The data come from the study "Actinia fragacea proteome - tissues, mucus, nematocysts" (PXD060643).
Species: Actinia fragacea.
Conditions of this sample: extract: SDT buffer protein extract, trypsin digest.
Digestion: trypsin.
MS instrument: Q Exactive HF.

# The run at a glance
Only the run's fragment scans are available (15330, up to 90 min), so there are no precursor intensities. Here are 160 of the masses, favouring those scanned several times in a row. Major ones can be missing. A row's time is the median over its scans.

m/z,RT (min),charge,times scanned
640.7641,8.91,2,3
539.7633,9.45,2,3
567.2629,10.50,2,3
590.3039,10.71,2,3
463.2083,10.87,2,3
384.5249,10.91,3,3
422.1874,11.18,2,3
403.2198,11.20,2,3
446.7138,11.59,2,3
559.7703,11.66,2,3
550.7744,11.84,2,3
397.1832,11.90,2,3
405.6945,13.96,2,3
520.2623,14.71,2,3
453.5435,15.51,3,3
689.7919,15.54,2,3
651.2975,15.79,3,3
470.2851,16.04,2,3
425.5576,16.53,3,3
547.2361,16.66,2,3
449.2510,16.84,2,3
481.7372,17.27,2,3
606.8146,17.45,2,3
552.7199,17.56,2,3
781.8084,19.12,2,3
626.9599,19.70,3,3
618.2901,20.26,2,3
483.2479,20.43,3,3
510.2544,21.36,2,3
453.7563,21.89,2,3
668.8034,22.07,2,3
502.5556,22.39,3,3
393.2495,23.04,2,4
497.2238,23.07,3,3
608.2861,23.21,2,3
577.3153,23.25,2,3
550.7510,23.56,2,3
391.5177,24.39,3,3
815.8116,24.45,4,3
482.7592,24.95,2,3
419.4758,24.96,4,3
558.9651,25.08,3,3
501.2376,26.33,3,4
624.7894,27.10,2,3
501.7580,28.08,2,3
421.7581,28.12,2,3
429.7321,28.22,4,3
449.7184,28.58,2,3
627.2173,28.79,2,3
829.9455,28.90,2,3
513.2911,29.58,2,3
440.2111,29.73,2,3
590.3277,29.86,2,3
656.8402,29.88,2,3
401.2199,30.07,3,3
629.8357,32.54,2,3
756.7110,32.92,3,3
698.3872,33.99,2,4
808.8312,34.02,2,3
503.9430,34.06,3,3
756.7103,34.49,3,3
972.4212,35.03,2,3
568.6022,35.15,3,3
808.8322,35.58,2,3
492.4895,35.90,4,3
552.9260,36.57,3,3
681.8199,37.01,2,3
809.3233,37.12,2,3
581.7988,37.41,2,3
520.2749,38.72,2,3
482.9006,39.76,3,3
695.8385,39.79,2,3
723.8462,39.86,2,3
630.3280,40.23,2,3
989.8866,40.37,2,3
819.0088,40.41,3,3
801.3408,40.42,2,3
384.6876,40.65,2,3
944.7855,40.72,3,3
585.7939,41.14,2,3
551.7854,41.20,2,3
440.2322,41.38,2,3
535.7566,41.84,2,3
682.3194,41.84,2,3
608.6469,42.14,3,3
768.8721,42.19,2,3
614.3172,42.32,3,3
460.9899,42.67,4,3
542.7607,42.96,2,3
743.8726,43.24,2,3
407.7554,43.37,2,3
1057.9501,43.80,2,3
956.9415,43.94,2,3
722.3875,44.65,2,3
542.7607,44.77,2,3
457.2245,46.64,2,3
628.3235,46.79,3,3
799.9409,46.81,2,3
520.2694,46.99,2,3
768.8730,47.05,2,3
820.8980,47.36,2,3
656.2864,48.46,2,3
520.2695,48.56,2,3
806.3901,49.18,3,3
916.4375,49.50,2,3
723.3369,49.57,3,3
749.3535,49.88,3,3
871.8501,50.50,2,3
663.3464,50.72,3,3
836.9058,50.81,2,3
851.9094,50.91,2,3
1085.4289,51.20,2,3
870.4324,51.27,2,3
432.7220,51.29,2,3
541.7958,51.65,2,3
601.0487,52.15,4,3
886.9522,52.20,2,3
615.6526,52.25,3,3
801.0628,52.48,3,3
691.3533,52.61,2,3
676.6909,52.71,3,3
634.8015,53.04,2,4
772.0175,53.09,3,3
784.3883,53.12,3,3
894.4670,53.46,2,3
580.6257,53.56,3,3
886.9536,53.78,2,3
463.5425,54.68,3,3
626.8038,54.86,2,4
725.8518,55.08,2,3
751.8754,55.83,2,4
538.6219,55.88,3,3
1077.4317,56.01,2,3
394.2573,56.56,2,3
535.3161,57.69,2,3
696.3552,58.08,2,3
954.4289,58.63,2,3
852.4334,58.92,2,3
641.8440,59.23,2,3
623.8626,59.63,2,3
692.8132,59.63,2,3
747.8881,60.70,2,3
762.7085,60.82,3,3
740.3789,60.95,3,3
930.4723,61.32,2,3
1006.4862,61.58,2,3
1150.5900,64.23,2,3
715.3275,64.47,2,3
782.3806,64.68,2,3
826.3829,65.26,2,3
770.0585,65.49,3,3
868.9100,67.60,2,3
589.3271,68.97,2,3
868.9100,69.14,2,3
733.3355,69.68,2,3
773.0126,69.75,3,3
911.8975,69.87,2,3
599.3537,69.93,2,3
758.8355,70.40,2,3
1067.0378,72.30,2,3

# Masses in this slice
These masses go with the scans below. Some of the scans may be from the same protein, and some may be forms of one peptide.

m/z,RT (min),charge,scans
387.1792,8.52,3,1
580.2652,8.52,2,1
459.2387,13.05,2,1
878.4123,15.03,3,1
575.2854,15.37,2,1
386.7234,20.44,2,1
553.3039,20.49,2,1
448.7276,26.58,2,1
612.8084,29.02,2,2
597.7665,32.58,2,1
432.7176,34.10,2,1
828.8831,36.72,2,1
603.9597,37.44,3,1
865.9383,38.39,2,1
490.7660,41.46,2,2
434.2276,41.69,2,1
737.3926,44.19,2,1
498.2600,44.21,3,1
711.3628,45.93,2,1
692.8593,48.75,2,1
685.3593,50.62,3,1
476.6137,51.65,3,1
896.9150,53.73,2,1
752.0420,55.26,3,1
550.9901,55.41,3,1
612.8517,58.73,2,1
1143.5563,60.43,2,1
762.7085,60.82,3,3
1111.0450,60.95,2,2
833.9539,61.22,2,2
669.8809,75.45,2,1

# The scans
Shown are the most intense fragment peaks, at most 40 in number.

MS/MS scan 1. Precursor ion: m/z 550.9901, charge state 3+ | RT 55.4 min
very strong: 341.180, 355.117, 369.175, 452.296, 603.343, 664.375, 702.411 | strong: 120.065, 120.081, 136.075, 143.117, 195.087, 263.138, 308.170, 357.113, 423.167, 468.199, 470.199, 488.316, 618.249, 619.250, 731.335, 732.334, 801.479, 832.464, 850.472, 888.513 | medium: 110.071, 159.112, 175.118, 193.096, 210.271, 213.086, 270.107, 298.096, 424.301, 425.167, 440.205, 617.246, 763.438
Hits: {"RVPVPDVSVVDLTVR": "confident"}
Source protein: Glyceraldehyde-3-phosphate dehydrogenase (LOC116300146, A0A6P8I9T7, Actinia tenebrosa)
Annotation: 175.118 = y1+; 488.316 = y4+; 603.343 = y5+; 702.411 = y6+; 801.479 = y7+; 888.513 = y8+; 452.296 = b4+; 664.375 = b6+; 763.438 = b7+; 850.472 = b8+; 120.081 = b2-NH3++; 832.464 = b8-H2O+; 424.301 = a4+; 213.086 = internal PD

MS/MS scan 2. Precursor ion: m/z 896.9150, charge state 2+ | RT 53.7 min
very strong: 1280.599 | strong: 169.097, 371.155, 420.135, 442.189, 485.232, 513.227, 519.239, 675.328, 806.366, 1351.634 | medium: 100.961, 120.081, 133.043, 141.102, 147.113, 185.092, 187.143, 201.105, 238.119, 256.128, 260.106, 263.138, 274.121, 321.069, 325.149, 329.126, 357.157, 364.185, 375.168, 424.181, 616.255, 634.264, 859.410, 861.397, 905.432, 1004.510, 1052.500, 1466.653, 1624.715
Hits: {"APSADAPMFVMGVNEEK": "confident"}
Source protein: Glyceraldehyde-3-phosphate dehydrogenase (LOC116300146, A0A6P8I9T7, Actinia tenebrosa)
Annotation: 147.113 = y1+; 519.239 = y4+; 675.328 = y6+; 806.366 = y7+; 905.432 = y8+; 1052.500 = y9+; 1280.599 = y11+; 1351.634 = y12+; 1466.653 = y13+; 1624.715 = y15+; 861.397 = y16++; 169.097 = b2+; 256.128 = b3+; 442.189 = b5+; 513.227 = b6+; 238.119 = b3-H2O+; 424.181 = b5-H2O+; 141.102 = a2+; 485.232 = a6+; 185.092 = internal PS; 371.155 = internal PSAD; 120.081 = F immonium

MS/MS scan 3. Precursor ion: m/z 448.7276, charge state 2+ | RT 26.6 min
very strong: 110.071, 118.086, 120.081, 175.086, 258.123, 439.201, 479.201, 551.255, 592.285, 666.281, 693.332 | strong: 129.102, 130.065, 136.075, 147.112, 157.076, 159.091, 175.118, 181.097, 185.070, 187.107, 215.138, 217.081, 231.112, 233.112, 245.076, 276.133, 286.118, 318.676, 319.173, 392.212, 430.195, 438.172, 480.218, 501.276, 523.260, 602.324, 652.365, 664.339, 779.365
Hits: unidentified

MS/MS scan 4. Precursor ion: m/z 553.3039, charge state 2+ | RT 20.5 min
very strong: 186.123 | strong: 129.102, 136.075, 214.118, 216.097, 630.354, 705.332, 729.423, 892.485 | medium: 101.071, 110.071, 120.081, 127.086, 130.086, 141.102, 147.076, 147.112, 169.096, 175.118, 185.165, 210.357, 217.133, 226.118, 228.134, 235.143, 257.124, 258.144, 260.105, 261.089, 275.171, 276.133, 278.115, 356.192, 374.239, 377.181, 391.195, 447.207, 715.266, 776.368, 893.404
Hits: {"NVYVGAQVQK": "confident"}
Source protein: Dickkopf-related protein 3-like (LOC116298112, A0A6P8I4F2, Actinia tenebrosa)
Annotation: 147.112 = y1+; 275.171 = y2+; 374.239 = y3+; 630.354 = y6+; 729.423 = y7+; 892.485 = y8+; 214.118 = b2+; 377.181 = b3+; 129.102 = y1-H2O+; 130.086 = y1-NH3+; 258.144 = y2-NH3+; 186.123 = a2+; 228.134 = internal QV; 257.124 = internal GAQ; 356.192 = internal QVQ; 391.195 = internal YVGA; 101.071 = Q immonium; 136.075 = Y immonium

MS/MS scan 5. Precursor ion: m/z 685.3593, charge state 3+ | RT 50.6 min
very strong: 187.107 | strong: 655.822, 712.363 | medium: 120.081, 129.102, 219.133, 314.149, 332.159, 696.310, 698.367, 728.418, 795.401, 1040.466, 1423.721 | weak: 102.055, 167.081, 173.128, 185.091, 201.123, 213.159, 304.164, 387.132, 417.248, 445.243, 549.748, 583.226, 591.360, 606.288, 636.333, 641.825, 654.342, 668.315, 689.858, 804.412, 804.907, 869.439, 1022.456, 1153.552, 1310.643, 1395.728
Hits: {"VILHQHPPC(cam)NNIPSFLPA": "probable"}
Source protein: Failed axon connections homolog (LOC116292858, A0A6P8HM51, Actinia tenebrosa)
Annotation: 187.107 = y2+; 213.159 = b2+; 591.360 = b5+; 728.418 = b6+; 1310.643 = b11+; 655.822 = b11++; 1423.721 = b12+; 712.363 = b12++; 804.412 = b14++; 795.401 = b14-H2O++; 1395.728 = a12+; 167.081 = internal PS-H2O; 185.091 = internal PS; 314.149 = internal PSF-H2O; 332.159 = internal PSF; 445.243 = internal IPSF; 583.226 = internal PPC(cam)NN; 696.310 = internal PPC(cam)NNI; 120.081 = F immonium; 804.907 = b14++ isotope

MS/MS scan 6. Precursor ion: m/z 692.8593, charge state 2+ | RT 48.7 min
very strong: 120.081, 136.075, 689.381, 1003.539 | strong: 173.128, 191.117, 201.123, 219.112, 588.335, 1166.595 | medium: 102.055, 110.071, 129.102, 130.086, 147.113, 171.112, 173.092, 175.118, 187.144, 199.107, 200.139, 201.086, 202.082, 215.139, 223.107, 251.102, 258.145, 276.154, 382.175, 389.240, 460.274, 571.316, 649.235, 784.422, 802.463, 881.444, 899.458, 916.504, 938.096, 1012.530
Hits: {"AFYSNLTGAALEK": "confident"}
Source protein: Calmodulin-like (LOC116300054, A0A6P8IDX1, Actinia tenebrosa)
Annotation: 147.113 = y1+; 276.154 = y2+; 389.240 = y3+; 460.274 = y4+; 588.335 = y6+; 689.381 = y7+; 802.463 = y8+; 916.504 = y9+; 1003.539 = y10+; 1166.595 = y11+; 219.112 = b2+; 382.175 = b3+; 129.102 = y1-H2O+; 130.086 = y1-NH3+; 258.145 = y2-H2O+; 191.117 = a2+; 187.144 = internal LT-CO; 202.082 = internal SN; 215.139 = internal LT; 223.107 = internal YS-CO; 251.102 = internal YS; 102.055 = E immonium; 120.081 = F immonium; 136.075 = Y immonium

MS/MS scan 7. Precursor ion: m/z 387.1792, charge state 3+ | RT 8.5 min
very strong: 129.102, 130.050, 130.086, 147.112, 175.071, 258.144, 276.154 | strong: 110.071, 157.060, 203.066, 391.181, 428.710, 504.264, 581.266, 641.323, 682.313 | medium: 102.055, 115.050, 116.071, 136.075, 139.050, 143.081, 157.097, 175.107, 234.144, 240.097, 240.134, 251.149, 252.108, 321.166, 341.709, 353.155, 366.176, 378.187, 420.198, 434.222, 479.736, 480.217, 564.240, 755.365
Hits: {"DSTTNHLDEK": "confident"}
Source protein: LWamide neuropeptides isoform X1 (LOC116296704, A0A6P8I7G4, Actinia tenebrosa)
Annotation: 147.112 = y1+; 276.154 = y2+; 391.181 = y3+; 504.264 = y4+; 641.323 = y5+; 321.166 = y5++; 755.365 = y6+; 378.187 = y6++; 428.710 = y7++; 203.066 = b2+; 129.102 = y1-H2O+; 130.086 = y1-NH3+; 258.144 = y2-H2O+; 420.198 = y7-NH3++; 175.071 = a2+; 251.149 = internal HL; 252.108 = internal NH; 353.155 = internal TNH; 366.176 = internal HLD; 480.217 = internal NHLD; 102.055 = E immonium; 110.071 = H immonium

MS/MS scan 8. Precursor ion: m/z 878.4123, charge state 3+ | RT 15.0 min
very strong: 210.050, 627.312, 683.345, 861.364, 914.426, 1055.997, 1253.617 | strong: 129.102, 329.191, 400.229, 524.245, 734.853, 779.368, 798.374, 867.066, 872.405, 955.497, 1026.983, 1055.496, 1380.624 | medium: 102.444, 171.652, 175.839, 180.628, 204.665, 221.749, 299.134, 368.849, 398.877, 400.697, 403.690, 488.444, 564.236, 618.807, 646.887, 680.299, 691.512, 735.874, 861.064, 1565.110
Hits: {"GP(ox)AGPQGPQGSAGSAGSP(ox)GQSGKPGEAGPR": "unlikely"}
Source protein: Collagen alpha chain-like (LOC116301179, A0A6P8IHH8, Actinia tenebrosa), if the peptide is right
Annotation: 329.191 = y3+; 400.229 = y4+; 683.345 = y7+; 955.497 = y10+; 1253.617 = y13+; 627.312 = y13++; 734.853 = y16++; 914.426 = y21++; 1026.983 = y23++; 1055.496 = y24++; 299.134 = b4+; 524.245 = b6+; 798.374 = y18-NH3++; 564.236 = b7-NH3+; 872.405 = p-H2O+++; 1055.997 = y24++ isotope

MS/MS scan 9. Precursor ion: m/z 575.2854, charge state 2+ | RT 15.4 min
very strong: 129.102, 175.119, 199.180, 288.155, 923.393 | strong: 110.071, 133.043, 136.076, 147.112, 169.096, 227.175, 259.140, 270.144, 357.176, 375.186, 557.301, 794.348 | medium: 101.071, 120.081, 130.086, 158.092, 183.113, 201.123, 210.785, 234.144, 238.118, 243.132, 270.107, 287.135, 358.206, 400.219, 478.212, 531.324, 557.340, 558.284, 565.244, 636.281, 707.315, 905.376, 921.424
Hits: {"LIESAASDESK": "confident"}
Source protein: 14-3-3-like protein (LOC116304787, A0A6P8IWK4, Actinia tenebrosa)
Annotation: 147.112 = y1+; 234.144 = y2+; 478.212 = y4+; 565.244 = y5+; 636.281 = y6+; 707.315 = y7+; 794.348 = y8+; 923.393 = y9+; 227.175 = b2+; 129.102 = y1-H2O+; 130.086 = y1-NH3+; 905.376 = y9-H2O+; 199.180 = a2+

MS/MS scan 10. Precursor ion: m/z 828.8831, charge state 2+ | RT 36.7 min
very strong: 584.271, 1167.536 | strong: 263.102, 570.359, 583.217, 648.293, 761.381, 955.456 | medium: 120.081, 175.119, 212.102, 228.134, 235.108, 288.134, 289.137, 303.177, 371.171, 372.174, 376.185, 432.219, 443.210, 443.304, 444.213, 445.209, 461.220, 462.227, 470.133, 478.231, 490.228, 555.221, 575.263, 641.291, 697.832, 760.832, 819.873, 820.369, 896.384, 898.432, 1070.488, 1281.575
Hits: {"FDLNPDGHLSEEQR": "confident"}
Source protein: Failed axon connections homolog (LOC116292858, A0A6P8HM51, Actinia tenebrosa)
Annotation: 175.119 = y1+; 303.177 = y2+; 432.219 = y3+; 648.293 = y5+; 761.381 = y6+; 898.432 = y7+; 955.456 = y8+; 478.231 = y8++; 1070.488 = y9+; 1167.536 = y10+; 584.271 = y10++; 1281.575 = y11+; 641.291 = y11++; 697.832 = y12++; 263.102 = b2+; 376.185 = b3+; 490.228 = b4+; 896.384 = b8+; 575.263 = y10-H2O++; 235.108 = a2+; 819.873 = p-H2O++; 820.369 = p-NH3++; 212.102 = internal NP; 228.134 = internal LN; 120.081 = F immonium

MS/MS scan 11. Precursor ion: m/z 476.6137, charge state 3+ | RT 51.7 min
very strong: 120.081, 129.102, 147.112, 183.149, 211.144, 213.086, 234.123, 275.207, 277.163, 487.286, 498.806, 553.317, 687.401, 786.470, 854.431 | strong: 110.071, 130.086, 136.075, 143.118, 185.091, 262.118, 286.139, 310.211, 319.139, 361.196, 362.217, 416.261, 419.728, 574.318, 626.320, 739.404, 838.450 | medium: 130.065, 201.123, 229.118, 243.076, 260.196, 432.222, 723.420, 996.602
Hits: {"NFGIPIVISPDKK": "confident"}
Source protein: Prolyl endopeptidase FAP-like isoform X1 (LOC116288625, A0A6P8HFE3, Actinia tenebrosa)
Annotation: 147.112 = y1+; 275.207 = y2+; 487.286 = y4+; 574.318 = y5+; 687.401 = y6+; 786.470 = y7+; 996.602 = y9+; 498.806 = y9++; 262.118 = b2+; 319.139 = b3+; 432.222 = b4+; 129.102 = y1-H2O+; 130.086 = y1-NH3+; 723.420 = b7-H2O+; 234.123 = a2+; 183.149 = internal IP-CO; 185.091 = internal SP; 201.123 = internal IS; 211.144 = internal IP; 213.086 = internal PD; 310.211 = internal PIV; 120.081 = F immonium

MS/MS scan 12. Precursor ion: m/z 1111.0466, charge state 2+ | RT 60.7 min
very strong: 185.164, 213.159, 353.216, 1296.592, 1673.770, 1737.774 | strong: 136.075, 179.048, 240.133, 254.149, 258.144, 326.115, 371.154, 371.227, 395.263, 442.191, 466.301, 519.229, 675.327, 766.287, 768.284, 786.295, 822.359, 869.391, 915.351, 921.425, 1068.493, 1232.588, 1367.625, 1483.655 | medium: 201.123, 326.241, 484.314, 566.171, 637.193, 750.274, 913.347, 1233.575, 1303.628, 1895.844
Hits: {"VIISAPSADAPMFVM(ox)GVNEEK": "probable"}
Source protein: Glyceraldehyde-3-phosphate dehydrogenase (LOC116300146, A0A6P8I9T7, Actinia tenebrosa)
Annotation: 675.327 = y6+; 822.359 = y7+; 921.425 = y8+; 1068.493 = y9+; 1296.592 = y11+; 1367.625 = y12+; 1737.774 = y16+; 869.391 = y16++; 1895.844 = y18+; 213.159 = b2+; 326.241 = b3+; 484.314 = b5+; 258.144 = y2-H2O+; 1232.588 = y11-CH4SO+; 1303.628 = y12-CH4SO+; 1673.770 = y16-CH4SO+; 395.263 = b4-H2O+; 466.301 = b5-H2O+; 185.164 = a2+; 201.123 = internal IS; 371.154 = internal PSAD; 442.191 = internal PSADA

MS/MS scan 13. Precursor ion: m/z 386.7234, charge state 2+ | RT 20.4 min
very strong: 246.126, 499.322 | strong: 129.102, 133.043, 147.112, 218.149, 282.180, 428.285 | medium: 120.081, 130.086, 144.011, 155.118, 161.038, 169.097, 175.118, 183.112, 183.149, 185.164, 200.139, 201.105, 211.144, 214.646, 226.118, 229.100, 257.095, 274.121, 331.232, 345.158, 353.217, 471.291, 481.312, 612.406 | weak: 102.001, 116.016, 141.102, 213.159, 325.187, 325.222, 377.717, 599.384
Hits: {"C(cam)LAPIAK": "confident"}
Source protein: Glyceraldehyde-3-phosphate dehydrogenase (LOC116300146, A0A6P8I9T7, Actinia tenebrosa)
Annotation: 147.112 = y1+; 218.149 = y2+; 331.232 = y3+; 428.285 = y4+; 214.646 = y4++; 499.322 = y5+; 612.406 = y6+; 274.121 = b2+; 345.158 = b3+; 129.102 = y1-H2O+; 130.086 = y1-NH3+; 200.139 = y2-H2O+; 133.043 = a1+; 246.126 = a2+; 377.717 = p-H2O++; 141.102 = internal AP-CO; 169.097 = internal AP; 183.149 = internal PI-CO; 211.144 = internal PI; 282.180 = internal LAP; 353.217 = internal APIA

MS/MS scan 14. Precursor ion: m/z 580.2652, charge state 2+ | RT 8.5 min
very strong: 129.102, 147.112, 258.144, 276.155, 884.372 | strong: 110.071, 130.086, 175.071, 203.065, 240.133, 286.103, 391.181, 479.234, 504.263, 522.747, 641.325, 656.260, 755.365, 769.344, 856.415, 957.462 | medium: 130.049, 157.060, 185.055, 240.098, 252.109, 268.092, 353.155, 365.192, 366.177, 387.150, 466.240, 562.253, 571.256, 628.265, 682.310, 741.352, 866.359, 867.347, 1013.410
Same neutral mass as scan 7, in a different charge state and at about the same time. Recurring here: scan 7's b2+, y1+, y2+, y3+, y4+, y5+ and y6+.
Hits: {"DSTTNHLDEK": "confident"}
Source protein: LWamide neuropeptides isoform X1 (LOC116296704, A0A6P8I7G4, Actinia tenebrosa)
Annotation: 147.112 = y1+; 276.155 = y2+; 391.181 = y3+; 504.263 = y4+; 641.325 = y5+; 755.365 = y6+; 856.415 = y7+; 957.462 = y8+; 479.234 = y8++; 522.747 = y9++; 203.065 = b2+; 656.260 = b6+; 769.344 = b7+; 884.372 = b8+; 1013.410 = b9+; 129.102 = y1-H2O+; 130.086 = y1-NH3+; 258.144 = y2-H2O+; 185.055 = b2-H2O+; 286.103 = b3-H2O+; 387.150 = b4-H2O+; 866.359 = b8-H2O+; 867.347 = b8-NH3+; 175.071 = a2+; 628.265 = a6+; 741.352 = a7+; 571.256 = p-H2O++; 252.109 = internal NH; 353.155 = internal TNH; 365.192 = internal NHL; 366.177 = internal HLD; 466.240 = internal TNHL; 110.071 = H immonium

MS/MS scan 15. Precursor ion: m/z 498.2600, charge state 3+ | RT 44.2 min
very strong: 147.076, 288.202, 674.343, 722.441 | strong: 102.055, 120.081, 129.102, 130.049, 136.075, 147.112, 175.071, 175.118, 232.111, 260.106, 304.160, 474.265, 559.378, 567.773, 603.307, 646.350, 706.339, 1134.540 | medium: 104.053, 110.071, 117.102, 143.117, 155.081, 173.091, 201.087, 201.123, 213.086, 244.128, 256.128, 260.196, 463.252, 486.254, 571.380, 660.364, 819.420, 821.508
Hits: {"KDEIYGIAEADLR": "confident"}
Source protein: Failed axon connections homolog (LOC116292858, A0A6P8HM51, Actinia tenebrosa)
Annotation: 175.118 = y1+; 288.202 = y2+; 474.265 = y4+; 603.307 = y5+; 674.343 = y6+; 244.128 = b2+; 486.254 = b4+; 706.339 = b6+; 819.420 = b7+; 102.055 = E immonium; 136.075 = Y immonium

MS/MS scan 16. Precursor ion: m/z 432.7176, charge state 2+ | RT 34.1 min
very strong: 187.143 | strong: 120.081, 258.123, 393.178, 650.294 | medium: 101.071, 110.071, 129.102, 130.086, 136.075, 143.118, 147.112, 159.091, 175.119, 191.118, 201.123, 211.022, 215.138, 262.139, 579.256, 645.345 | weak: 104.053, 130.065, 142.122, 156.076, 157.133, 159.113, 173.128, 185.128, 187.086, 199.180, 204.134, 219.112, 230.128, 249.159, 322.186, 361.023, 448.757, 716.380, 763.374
Hits: {"TIAWMDK": "confident"}
Source protein: Endoplasmic reticulum chaperone BIP (LOC116298213, A0A6P8IAZ2, Actinia tenebrosa)
Annotation: 147.112 = y1+; 262.139 = y2+; 393.178 = y3+; 579.256 = y4+; 650.294 = y5+; 763.374 = y6+; 215.138 = b2+; 129.102 = y1-H2O+; 130.086 = y1-NH3+; 187.143 = a2+; 157.133 = internal IA-CO; 185.128 = internal IA; 230.128 = internal AW-CO; 258.123 = internal AW; 104.053 = M immonium; 159.091 = W immonium

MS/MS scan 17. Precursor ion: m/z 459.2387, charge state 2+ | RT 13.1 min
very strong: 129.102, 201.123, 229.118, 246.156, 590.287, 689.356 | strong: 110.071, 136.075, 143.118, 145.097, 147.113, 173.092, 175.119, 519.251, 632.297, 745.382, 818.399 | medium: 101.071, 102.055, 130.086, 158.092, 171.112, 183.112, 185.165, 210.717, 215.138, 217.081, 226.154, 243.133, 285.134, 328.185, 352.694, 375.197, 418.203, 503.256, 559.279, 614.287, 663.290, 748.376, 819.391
Hits: {"EVVADQTR": "likely"}
Source protein: FYVE and coiled-coil domain-containing protein 1-like (LOC116288422, A0A6P8HER4, Actinia tenebrosa), if the peptide is right
Annotation: 175.119 = y1+; 519.251 = y4+; 590.287 = y5+; 689.356 = y6+; 229.118 = b2+; 328.185 = b3+; 158.092 = y1-NH3+; 102.055 = a1+; 201.123 = a2+; 143.118 = internal VA-CO; 171.112 = internal VA; 101.071 = Q immonium

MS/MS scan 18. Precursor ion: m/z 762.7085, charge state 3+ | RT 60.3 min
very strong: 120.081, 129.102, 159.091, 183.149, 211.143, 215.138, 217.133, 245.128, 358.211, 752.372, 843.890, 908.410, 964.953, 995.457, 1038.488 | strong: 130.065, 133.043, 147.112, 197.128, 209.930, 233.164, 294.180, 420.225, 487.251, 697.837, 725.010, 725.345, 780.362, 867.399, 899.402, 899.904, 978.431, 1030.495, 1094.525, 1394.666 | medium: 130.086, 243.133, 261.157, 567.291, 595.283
Hits: {"LPFIEYEGDKVQDANFC(cam)IK": "confident"}
Source protein: Failed axon connections homolog (LOC116292858, A0A6P8HM51, Actinia tenebrosa)
Annotation: 147.112 = y1+; 420.225 = y3+; 567.291 = y4+; 752.372 = y6+; 867.399 = y7+; 995.457 = y8+; 1094.525 = y9+; 1394.666 = y12+; 697.837 = y12++; 843.890 = y14++; 908.410 = y15++; 964.953 = y16++; 1038.488 = y17++; 725.010 = y18+++; 211.143 = b2+; 358.211 = b3+; 129.102 = y1-H2O+; 130.086 = y1-NH3+; 978.431 = y8-NH3+; 899.402 = y15-H2O++; 899.904 = y15-NH3++; 183.149 = a2+; 215.138 = internal IE-CO; 217.133 = internal PF-CO; 233.164 = internal FI-CO; 243.133 = internal IE; 245.128 = internal PF; 261.157 = internal FI; 487.251 = internal PFIE; 120.081 = F immonium; 133.043 = C(cam) immonium; 725.345 = y18+++ isotope

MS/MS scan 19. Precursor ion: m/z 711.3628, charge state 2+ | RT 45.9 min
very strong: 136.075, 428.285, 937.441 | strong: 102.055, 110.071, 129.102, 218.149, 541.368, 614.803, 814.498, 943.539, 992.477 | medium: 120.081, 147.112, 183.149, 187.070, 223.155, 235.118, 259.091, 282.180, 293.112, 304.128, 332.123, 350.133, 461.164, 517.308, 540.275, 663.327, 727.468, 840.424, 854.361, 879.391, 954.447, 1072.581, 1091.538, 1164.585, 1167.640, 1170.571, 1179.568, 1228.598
Hits: {"EGYEESSVLPLAK": "confident"}
Source protein: Prolyl endopeptidase FAP-like isoform X1 (LOC116288625, A0A6P8HFE3, Actinia tenebrosa)
Annotation: 147.112 = y1+; 218.149 = y2+; 428.285 = y4+; 541.368 = y5+; 727.468 = y7+; 814.498 = y8+; 943.539 = y9+; 1072.581 = y10+; 187.070 = b2+; 350.133 = b3+; 129.102 = y1-H2O+; 332.123 = b3-H2O+; 461.164 = b4-H2O+; 102.055 = a1+; 259.091 = internal EE; 282.180 = internal PLA; 293.112 = internal YE; 136.075 = Y immonium

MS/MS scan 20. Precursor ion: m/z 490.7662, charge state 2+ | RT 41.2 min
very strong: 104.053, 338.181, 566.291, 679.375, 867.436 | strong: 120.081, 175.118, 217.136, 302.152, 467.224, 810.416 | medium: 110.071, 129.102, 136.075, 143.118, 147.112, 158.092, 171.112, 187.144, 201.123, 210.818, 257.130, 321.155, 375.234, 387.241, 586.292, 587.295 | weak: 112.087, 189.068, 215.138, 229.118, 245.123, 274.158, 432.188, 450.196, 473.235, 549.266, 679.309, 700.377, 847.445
Hits: {"LGMIVEYR": "confident"}
Source protein: 14-3-3-like protein (LOC116304787, A0A6P8IWK4, Actinia tenebrosa)
Annotation: 175.118 = y1+; 338.181 = y2+; 467.224 = y3+; 566.291 = y4+; 679.375 = y5+; 810.416 = y6+; 867.436 = y7+; 171.112 = b2+; 302.152 = b3+; 158.092 = y1-NH3+; 321.155 = y2-NH3+; 450.196 = y3-NH3+; 549.266 = y4-NH3+; 143.118 = a2+; 274.158 = a3+; 189.068 = internal GM; 201.123 = internal VE-CO; 229.118 = internal VE; 104.053 = M immonium; 112.087 = R-NH3 immonium; 136.075 = Y immonium

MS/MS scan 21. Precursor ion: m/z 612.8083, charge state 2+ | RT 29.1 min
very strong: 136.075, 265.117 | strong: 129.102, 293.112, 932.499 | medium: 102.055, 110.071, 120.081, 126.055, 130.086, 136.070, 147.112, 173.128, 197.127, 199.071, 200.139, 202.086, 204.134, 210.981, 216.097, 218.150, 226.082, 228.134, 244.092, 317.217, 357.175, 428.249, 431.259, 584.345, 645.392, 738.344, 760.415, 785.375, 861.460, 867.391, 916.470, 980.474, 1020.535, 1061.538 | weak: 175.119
Hits: {"YEATDTINVAK": "confident"}
Source protein: Prolyl endopeptidase FAP-like isoform X1 (LOC116288625, A0A6P8HFE3, Actinia tenebrosa)
Annotation: 147.112 = y1+; 218.150 = y2+; 317.217 = y3+; 431.259 = y4+; 645.392 = y6+; 760.415 = y7+; 861.460 = y8+; 932.499 = y9+; 1061.538 = y10+; 293.112 = b2+; 129.102 = y1-H2O+; 130.086 = y1-NH3+; 200.139 = y2-H2O+; 265.117 = a2+; 228.134 = internal IN; 428.249 = internal TINV; 102.055 = E immonium; 136.075 = Y immonium

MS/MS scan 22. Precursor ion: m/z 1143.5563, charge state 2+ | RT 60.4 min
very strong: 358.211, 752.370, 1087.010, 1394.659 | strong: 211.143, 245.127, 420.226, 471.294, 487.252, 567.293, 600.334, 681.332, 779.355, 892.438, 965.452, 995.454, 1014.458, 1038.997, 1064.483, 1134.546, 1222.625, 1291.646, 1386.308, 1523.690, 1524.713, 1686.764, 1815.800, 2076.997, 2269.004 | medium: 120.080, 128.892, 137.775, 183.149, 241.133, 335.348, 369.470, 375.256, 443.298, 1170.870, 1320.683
The same neutral mass as scan 18, in a different charge state and at about the same time. Shared peaks include that scan's b2+, b3+, y3+, y4+, y6+, y8+ and y12+.
Hits: {"LPFIEYEGDKVQDANFC(cam)IK": "confident"}
Source protein: Failed axon connections homolog (LOC116292858, A0A6P8HM51, Actinia tenebrosa)
Annotation: 420.226 = y3+; 567.293 = y4+; 681.332 = y5+; 752.370 = y6+; 995.454 = y8+; 1222.625 = y10+; 1394.659 = y12+; 1523.690 = y13+; 1686.764 = y14+; 1815.800 = y15+; 1087.010 = y18++; 211.143 = b2+; 358.211 = b3+; 471.294 = b4+; 600.334 = b5+; 892.438 = b7+; 1064.483 = b9+; 1291.646 = b11+; 183.149 = a2+; 443.298 = a4+; 1134.546 = p-H2O++; 245.127 = internal PF; 487.252 = internal PFIE; 779.355 = internal PFIEYE; 120.080 = F immonium

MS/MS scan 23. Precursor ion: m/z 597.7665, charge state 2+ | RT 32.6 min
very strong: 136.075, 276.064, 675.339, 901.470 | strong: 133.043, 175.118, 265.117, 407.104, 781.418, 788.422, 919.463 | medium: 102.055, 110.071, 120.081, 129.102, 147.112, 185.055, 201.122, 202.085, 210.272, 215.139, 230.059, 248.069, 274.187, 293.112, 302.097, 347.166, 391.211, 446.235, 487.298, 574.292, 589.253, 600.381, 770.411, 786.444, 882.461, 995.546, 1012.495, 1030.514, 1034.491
Hits: {"C(cam)DMLTQVGDR": "confident"}
Source protein: Myosin regulatory light polypeptide 9-like (LOC116302469, A0A6P8ILE7, Actinia tenebrosa)
Annotation: 175.118 = y1+; 347.166 = y3+; 446.235 = y4+; 574.292 = y5+; 675.339 = y6+; 788.422 = y7+; 919.463 = y8+; 1034.491 = y9+; 276.064 = b2+; 407.104 = b3+; 770.411 = y7-H2O+; 133.043 = a1+; 248.069 = a2+; 589.253 = p-NH3++; 215.139 = internal LT

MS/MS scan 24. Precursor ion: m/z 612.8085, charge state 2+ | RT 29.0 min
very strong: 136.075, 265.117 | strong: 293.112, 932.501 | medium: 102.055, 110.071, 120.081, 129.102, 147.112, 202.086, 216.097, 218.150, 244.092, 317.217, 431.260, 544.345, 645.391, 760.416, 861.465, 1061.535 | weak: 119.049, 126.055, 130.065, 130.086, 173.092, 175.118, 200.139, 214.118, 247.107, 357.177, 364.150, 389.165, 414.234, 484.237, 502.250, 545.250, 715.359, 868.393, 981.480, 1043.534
The same precursor as scan 21 and at about the same time. The peaks in common include scan 21's y2+, y3+, y4+, y6+, y7+, y8+, y9+ and y10+.
Hits: {"YEATDTINVAK": "confident"}
Source protein: Prolyl endopeptidase FAP-like isoform X1 (LOC116288625, A0A6P8HFE3, Actinia tenebrosa)
Annotation: 147.112 = y1+; 218.150 = y2+; 317.217 = y3+; 431.260 = y4+; 544.345 = y5+; 645.391 = y6+; 760.416 = y7+; 861.465 = y8+; 932.501 = y9+; 1061.535 = y10+; 293.112 = b2+; 364.150 = b3+; 129.102 = y1-H2O+; 130.086 = y1-NH3+; 200.139 = y2-H2O+; 414.234 = y4-NH3+; 1043.534 = y10-H2O+; 265.117 = a2+; 173.092 = internal AT; 214.118 = internal NV; 389.165 = internal ATDT; 102.055 = E immonium; 136.075 = Y immonium

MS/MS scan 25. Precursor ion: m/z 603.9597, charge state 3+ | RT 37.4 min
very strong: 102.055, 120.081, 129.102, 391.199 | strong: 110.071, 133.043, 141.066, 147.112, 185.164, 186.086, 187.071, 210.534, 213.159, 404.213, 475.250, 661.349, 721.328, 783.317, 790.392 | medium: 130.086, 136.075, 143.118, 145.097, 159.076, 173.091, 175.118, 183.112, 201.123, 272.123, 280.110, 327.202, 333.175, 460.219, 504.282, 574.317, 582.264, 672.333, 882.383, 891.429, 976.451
Hits: no confident match

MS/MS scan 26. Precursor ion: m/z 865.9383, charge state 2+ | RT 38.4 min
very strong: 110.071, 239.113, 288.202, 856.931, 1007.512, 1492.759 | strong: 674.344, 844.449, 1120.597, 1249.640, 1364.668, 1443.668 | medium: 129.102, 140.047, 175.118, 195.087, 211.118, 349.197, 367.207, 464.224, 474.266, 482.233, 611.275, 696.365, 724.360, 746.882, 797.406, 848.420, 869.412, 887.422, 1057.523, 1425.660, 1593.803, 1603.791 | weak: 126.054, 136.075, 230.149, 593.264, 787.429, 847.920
Relative to scan 15, this peptide measures about 238.10 Da heavier. Shared peaks include scan 15's y1+, y2+, y4+ and y6+. Moved by the same mass: scan 15's b2+ to 482.233 (b4+ here), b4+ to 724.360 (b6+ here), b7+ to 1057.523 (b9+ here).
Hits: {"HTKDEIYGIAEADLR": "confident"}
Source protein: Failed axon connections homolog (LOC116292858, A0A6P8HM51, Actinia tenebrosa)
Annotation: 175.118 = y1+; 288.202 = y2+; 474.266 = y4+; 674.344 = y6+; 787.429 = y7+; 844.449 = y8+; 1007.512 = y9+; 1120.597 = y10+; 1249.640 = y11+; 1364.668 = y12+; 1492.759 = y13+; 746.882 = y13++; 1593.803 = y14+; 797.406 = y14++; 239.113 = b2+; 367.207 = b3+; 482.233 = b4+; 611.275 = b5+; 724.360 = b6+; 887.422 = b7+; 1057.523 = b9+; 1443.668 = b13+; 349.197 = b3-H2O+; 464.224 = b4-H2O+; 593.264 = b5-H2O+; 869.412 = b7-H2O+; 1425.660 = b13-H2O+; 211.118 = a2+; 696.365 = a6+; 856.931 = p-H2O++; 230.149 = internal TK; 110.071 = H immonium; 136.075 = Y immonium

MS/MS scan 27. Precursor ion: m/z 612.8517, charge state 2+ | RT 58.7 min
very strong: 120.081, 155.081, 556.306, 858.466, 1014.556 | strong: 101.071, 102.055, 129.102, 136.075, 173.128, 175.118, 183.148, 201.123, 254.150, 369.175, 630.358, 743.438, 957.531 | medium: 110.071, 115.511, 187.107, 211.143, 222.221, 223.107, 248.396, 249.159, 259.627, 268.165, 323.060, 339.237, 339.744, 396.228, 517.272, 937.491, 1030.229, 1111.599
Hits: {"LPGVDLLQVDR": "confident"}
Source protein: 60S ribosomal protein L4-like (LOC116300912, A0A6P8IGA8, Actinia tenebrosa)
Annotation: 175.118 = y1+; 517.272 = y4+; 630.358 = y5+; 743.438 = y6+; 858.466 = y7+; 957.531 = y8+; 1014.556 = y9+; 1111.599 = y10+; 556.306 = y10++; 211.143 = b2+; 268.165 = b3+; 183.148 = a2+; 155.081 = internal PG; 254.150 = internal PGV; 369.175 = internal PGVD; 101.071 = Q immonium

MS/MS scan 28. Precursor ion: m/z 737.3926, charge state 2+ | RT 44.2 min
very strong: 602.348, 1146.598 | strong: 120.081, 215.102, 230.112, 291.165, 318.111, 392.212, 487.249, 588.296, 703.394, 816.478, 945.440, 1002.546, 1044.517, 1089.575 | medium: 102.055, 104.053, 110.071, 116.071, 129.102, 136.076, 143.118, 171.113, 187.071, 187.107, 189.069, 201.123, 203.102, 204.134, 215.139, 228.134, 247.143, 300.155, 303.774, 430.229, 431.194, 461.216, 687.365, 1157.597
Hits: {"VDIGSGEITPITSGK": "confident"}
Source protein: Prolyl endopeptidase FAP-like isoform X1 (LOC116288625, A0A6P8HFE3, Actinia tenebrosa)
Annotation: 204.134 = y2+; 291.165 = y3+; 392.212 = y4+; 602.348 = y6+; 703.394 = y7+; 816.478 = y8+; 1002.546 = y10+; 1089.575 = y11+; 1146.598 = y12+; 215.102 = b2+; 129.102 = y1-H2O+; 187.107 = a2+; 143.118 = internal IG-CO; 171.113 = internal IG; 187.071 = internal GE; 215.139 = internal IT; 300.155 = internal GEI; 102.055 = E immonium

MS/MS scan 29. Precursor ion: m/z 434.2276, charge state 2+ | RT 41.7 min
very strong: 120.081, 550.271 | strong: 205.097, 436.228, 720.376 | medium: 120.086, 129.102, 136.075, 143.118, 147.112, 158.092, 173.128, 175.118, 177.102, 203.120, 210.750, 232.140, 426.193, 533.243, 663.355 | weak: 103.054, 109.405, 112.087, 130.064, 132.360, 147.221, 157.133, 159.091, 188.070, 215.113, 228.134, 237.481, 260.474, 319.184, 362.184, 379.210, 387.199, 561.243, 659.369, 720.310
Hits: {"FGINGFGR": "confident"}
Source protein: Glyceraldehyde-3-phosphate dehydrogenase (LOC116300146, A0A6P8I9T7, Actinia tenebrosa)
Annotation: 175.118 = y1+; 232.140 = y2+; 379.210 = y3+; 436.228 = y4+; 550.271 = y5+; 663.355 = y6+; 720.376 = y7+; 205.097 = b2+; 158.092 = y1-NH3+; 215.113 = y2-NH3+; 362.184 = y3-NH3+; 533.243 = y5-NH3+; 177.102 = a2+; 228.134 = internal IN; 112.087 = R-NH3 immonium; 120.081 = F immonium

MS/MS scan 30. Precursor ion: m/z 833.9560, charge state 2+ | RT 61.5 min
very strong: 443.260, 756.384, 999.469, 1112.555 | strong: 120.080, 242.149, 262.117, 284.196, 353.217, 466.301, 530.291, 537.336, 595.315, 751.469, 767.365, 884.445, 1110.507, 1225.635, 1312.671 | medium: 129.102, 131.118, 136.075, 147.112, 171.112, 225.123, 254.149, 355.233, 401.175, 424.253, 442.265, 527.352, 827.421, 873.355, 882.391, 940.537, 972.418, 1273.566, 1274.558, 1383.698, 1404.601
Hits: {"GLLASIIDGAPESPQAK": "confident"}
Source protein: Failed axon connections homolog (LOC116292858, A0A6P8HM51, Actinia tenebrosa)
Annotation: 147.112 = y1+; 443.260 = y4+; 530.291 = y5+; 756.384 = y7+; 827.421 = y8+; 884.445 = y9+; 999.469 = y10+; 1112.555 = y11+; 1225.635 = y12+; 1312.671 = y13+; 1383.698 = y14+; 171.112 = b2+; 284.196 = b3+; 355.233 = b4+; 442.265 = b5+; 129.102 = y1-H2O+; 424.253 = b5-H2O+; 537.336 = b6-H2O+

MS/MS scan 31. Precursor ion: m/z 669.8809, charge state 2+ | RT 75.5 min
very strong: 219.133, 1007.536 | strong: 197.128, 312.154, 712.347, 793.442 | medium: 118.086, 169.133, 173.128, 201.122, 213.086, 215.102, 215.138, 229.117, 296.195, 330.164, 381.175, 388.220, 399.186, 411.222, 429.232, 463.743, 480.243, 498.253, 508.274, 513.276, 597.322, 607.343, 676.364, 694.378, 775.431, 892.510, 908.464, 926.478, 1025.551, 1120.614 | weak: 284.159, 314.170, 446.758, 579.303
Hits: {"VPVPDVSVVDLTV": "probable"}
Source protein: Glyceraldehyde-3-phosphate dehydrogenase (LOC116300146, A0A6P8I9T7, Actinia tenebrosa)
Annotation: 118.086 = y1+; 219.133 = y2+; 197.128 = b2+; 296.195 = b3+; 508.274 = b5+; 607.343 = b6+; 694.378 = b7+; 793.442 = b8+; 892.510 = b9+; 1007.536 = b10+; 1120.614 = b11+; 201.122 = y2-H2O+; 429.232 = y4-H2O+; 1025.551 = y10-H2O+; 676.364 = b7-H2O+; 775.431 = b8-H2O+; 169.133 = a2+; 213.086 = internal PD; 215.102 = internal DV; 215.138 = internal LT; 229.117 = internal DL; 312.154 = internal VPD; 314.170 = internal VVD; 330.164 = internal DLT; 399.186 = internal PDVS; 411.222 = internal VPDV; 498.253 = internal PDVSV; 597.322 = internal PDVSVV

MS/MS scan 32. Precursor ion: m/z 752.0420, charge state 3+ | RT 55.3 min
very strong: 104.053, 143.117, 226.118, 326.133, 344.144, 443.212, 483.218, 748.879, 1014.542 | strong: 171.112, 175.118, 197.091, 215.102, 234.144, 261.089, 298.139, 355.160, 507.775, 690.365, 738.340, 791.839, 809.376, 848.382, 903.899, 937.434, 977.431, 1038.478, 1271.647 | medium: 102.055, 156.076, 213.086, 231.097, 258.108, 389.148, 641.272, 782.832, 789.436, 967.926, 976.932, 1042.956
Hits: {"(ac)-ATEVESVPQEQPQVVVEESK": "probable"}
Source protein: Failed axon connections homolog (LOC116292858, A0A6P8HM51, Actinia tenebrosa)
Annotation: 234.144 = y2+; 690.365 = y6+; 789.436 = y7+; 1014.542 = y9+; 507.775 = y9++; 1271.647 = y11+; 748.879 = y13++; 215.102 = b2+; 344.144 = b3+; 443.212 = b4+; 197.091 = b2-H2O+; 326.133 = b3-H2O+; 641.272 = b6-H2O+; 213.086 = internal TE-H2O; 226.118 = internal PQ; 231.097 = internal TE; 258.108 = internal QE; 355.160 = internal PQE; 483.218 = internal PQEQ; 102.055 = E immonium

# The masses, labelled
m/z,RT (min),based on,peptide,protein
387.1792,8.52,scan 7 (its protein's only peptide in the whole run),DSTTNHLDEK,LWamide neuropeptides isoform X1 (A0A6P8I7G4) (rests on one peptide)
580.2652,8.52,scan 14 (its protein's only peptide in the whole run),DSTTNHLDEK,LWamide neuropeptides isoform X1 (A0A6P8I7G4) (rests on one peptide)
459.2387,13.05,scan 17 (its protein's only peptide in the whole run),EVVADQTR (uncertain),"FYVE and coiled-coil domain-containing protein 1-like (A0A6P8HER4), if the peptide is right (rests on one peptide)"
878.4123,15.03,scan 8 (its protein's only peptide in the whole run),GP(ox)AGPQGPQGSAGSAGSP(ox)GQSGKPGEAGPR (only a guess),"Collagen alpha chain-like (A0A6P8IHH8), if the peptide is right (rests on one peptide)"
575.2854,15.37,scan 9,LIESAASDESK,14-3-3-like protein (A0A6P8IWK4)
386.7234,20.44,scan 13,C(cam)LAPIAK,Glyceraldehyde-3-phosphate dehydrogenase (A0A6P8I9T7)
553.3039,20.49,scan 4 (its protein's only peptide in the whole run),NVYVGAQVQK,Dickkopf-related protein 3-like (A0A6P8I4F2) (rests on one peptide)
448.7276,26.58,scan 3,not assigned,-
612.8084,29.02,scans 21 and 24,YEATDTINVAK,Prolyl endopeptidase FAP-like isoform X1 (A0A6P8HFE3)
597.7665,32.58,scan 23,C(cam)DMLTQVGDR,Myosin regulatory light polypeptide 9-like (A0A6P8ILE7)
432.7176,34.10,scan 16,TIAWMDK,Endoplasmic reticulum chaperone BIP (A0A6P8IAZ2)
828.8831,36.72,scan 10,FDLNPDGHLSEEQR,Failed axon connections homolog (A0A6P8HM51)
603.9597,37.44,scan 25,not assigned,-
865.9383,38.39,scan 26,HTKDEIYGIAEADLR,Failed axon connections homolog (A0A6P8HM51)
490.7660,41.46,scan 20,LGMIVEYR,14-3-3-like protein (A0A6P8IWK4)
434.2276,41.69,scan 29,FGINGFGR,Glyceraldehyde-3-phosphate dehydrogenase (A0A6P8I9T7)
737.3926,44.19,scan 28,VDIGSGEITPITSGK,Prolyl endopeptidase FAP-like isoform X1 (A0A6P8HFE3)
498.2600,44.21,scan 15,KDEIYGIAEADLR,Failed axon connections homolog (A0A6P8HM51)
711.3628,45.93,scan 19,EGYEESSVLPLAK,Prolyl endopeptidase FAP-like isoform X1 (A0A6P8HFE3)
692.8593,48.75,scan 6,AFYSNLTGAALEK,Calmodulin-like (A0A6P8IDX1)
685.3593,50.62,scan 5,VILHQHPPC(cam)NNIPSFLPA,Failed axon connections homolog (A0A6P8HM51)
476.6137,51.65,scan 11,NFGIPIVISPDKK,Prolyl endopeptidase FAP-like isoform X1 (A0A6P8HFE3)
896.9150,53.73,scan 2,APSADAPMFVMGVNEEK,Glyceraldehyde-3-phosphate dehydrogenase (A0A6P8I9T7)
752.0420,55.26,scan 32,(ac)-ATEVESVPQEQPQVVVEESK,Failed axon connections homolog (A0A6P8HM51)
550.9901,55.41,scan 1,RVPVPDVSVVDLTVR,Glyceraldehyde-3-phosphate dehydrogenase (A0A6P8I9T7)
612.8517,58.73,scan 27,LPGVDLLQVDR,60S ribosomal protein L4-like (A0A6P8IGA8)
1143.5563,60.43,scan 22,LPFIEYEGDKVQDANFC(cam)IK,Failed axon connections homolog (A0A6P8HM51)
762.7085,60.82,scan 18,LPFIEYEGDKVQDANFC(cam)IK,Failed axon connections homolog (A0A6P8HM51)
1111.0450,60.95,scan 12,VIISAPSADAPMFVM(ox)GVNEEK,Glyceraldehyde-3-phosphate dehydrogenase (A0A6P8I9T7)
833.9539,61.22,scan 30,GLLASIIDGAPESPQAK,Failed axon connections homolog (A0A6P8HM51)
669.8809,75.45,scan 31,VPVPDVSVVDLTV,Glyceraldehyde-3-phosphate dehydrogenase (A0A6P8I9T7)

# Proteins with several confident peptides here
- Scans 1, 2, 12, 13, 29 and 31: 6 peptides of Glyceraldehyde-3-phosphate dehydrogenase (LOC116300146, A0A6P8I9T7, Actinia tenebrosa). These scans cover residues 5-12, 118-138, 155-161 and 233-247 of its 335 residues.
- Scans 5, 10, 15, 18, 22, 26, 30 and 32: 7 peptides of Failed axon connections homolog (LOC116292858, A0A6P8HM51, Actinia tenebrosa). These scans cover residues 2-21, 66-83, 113-131, 137-150, 215-229 and 255-271 of its 402 residues.
- Scans 9 and 20: 2 peptides of 14-3-3-like protein (LOC116304787, A0A6P8IWK4, Actinia tenebrosa). These scans cover residues 80-87 and 109-119 of its 260 residues.
- Scans 11, 19, 21, 24 and 28: 4 peptides of Prolyl endopeptidase FAP-like isoform X1 (LOC116288625, A0A6P8HFE3, Actinia tenebrosa). These scans cover residues 147-159, 438-452, 655-665 and 733-745 of its 821 residues.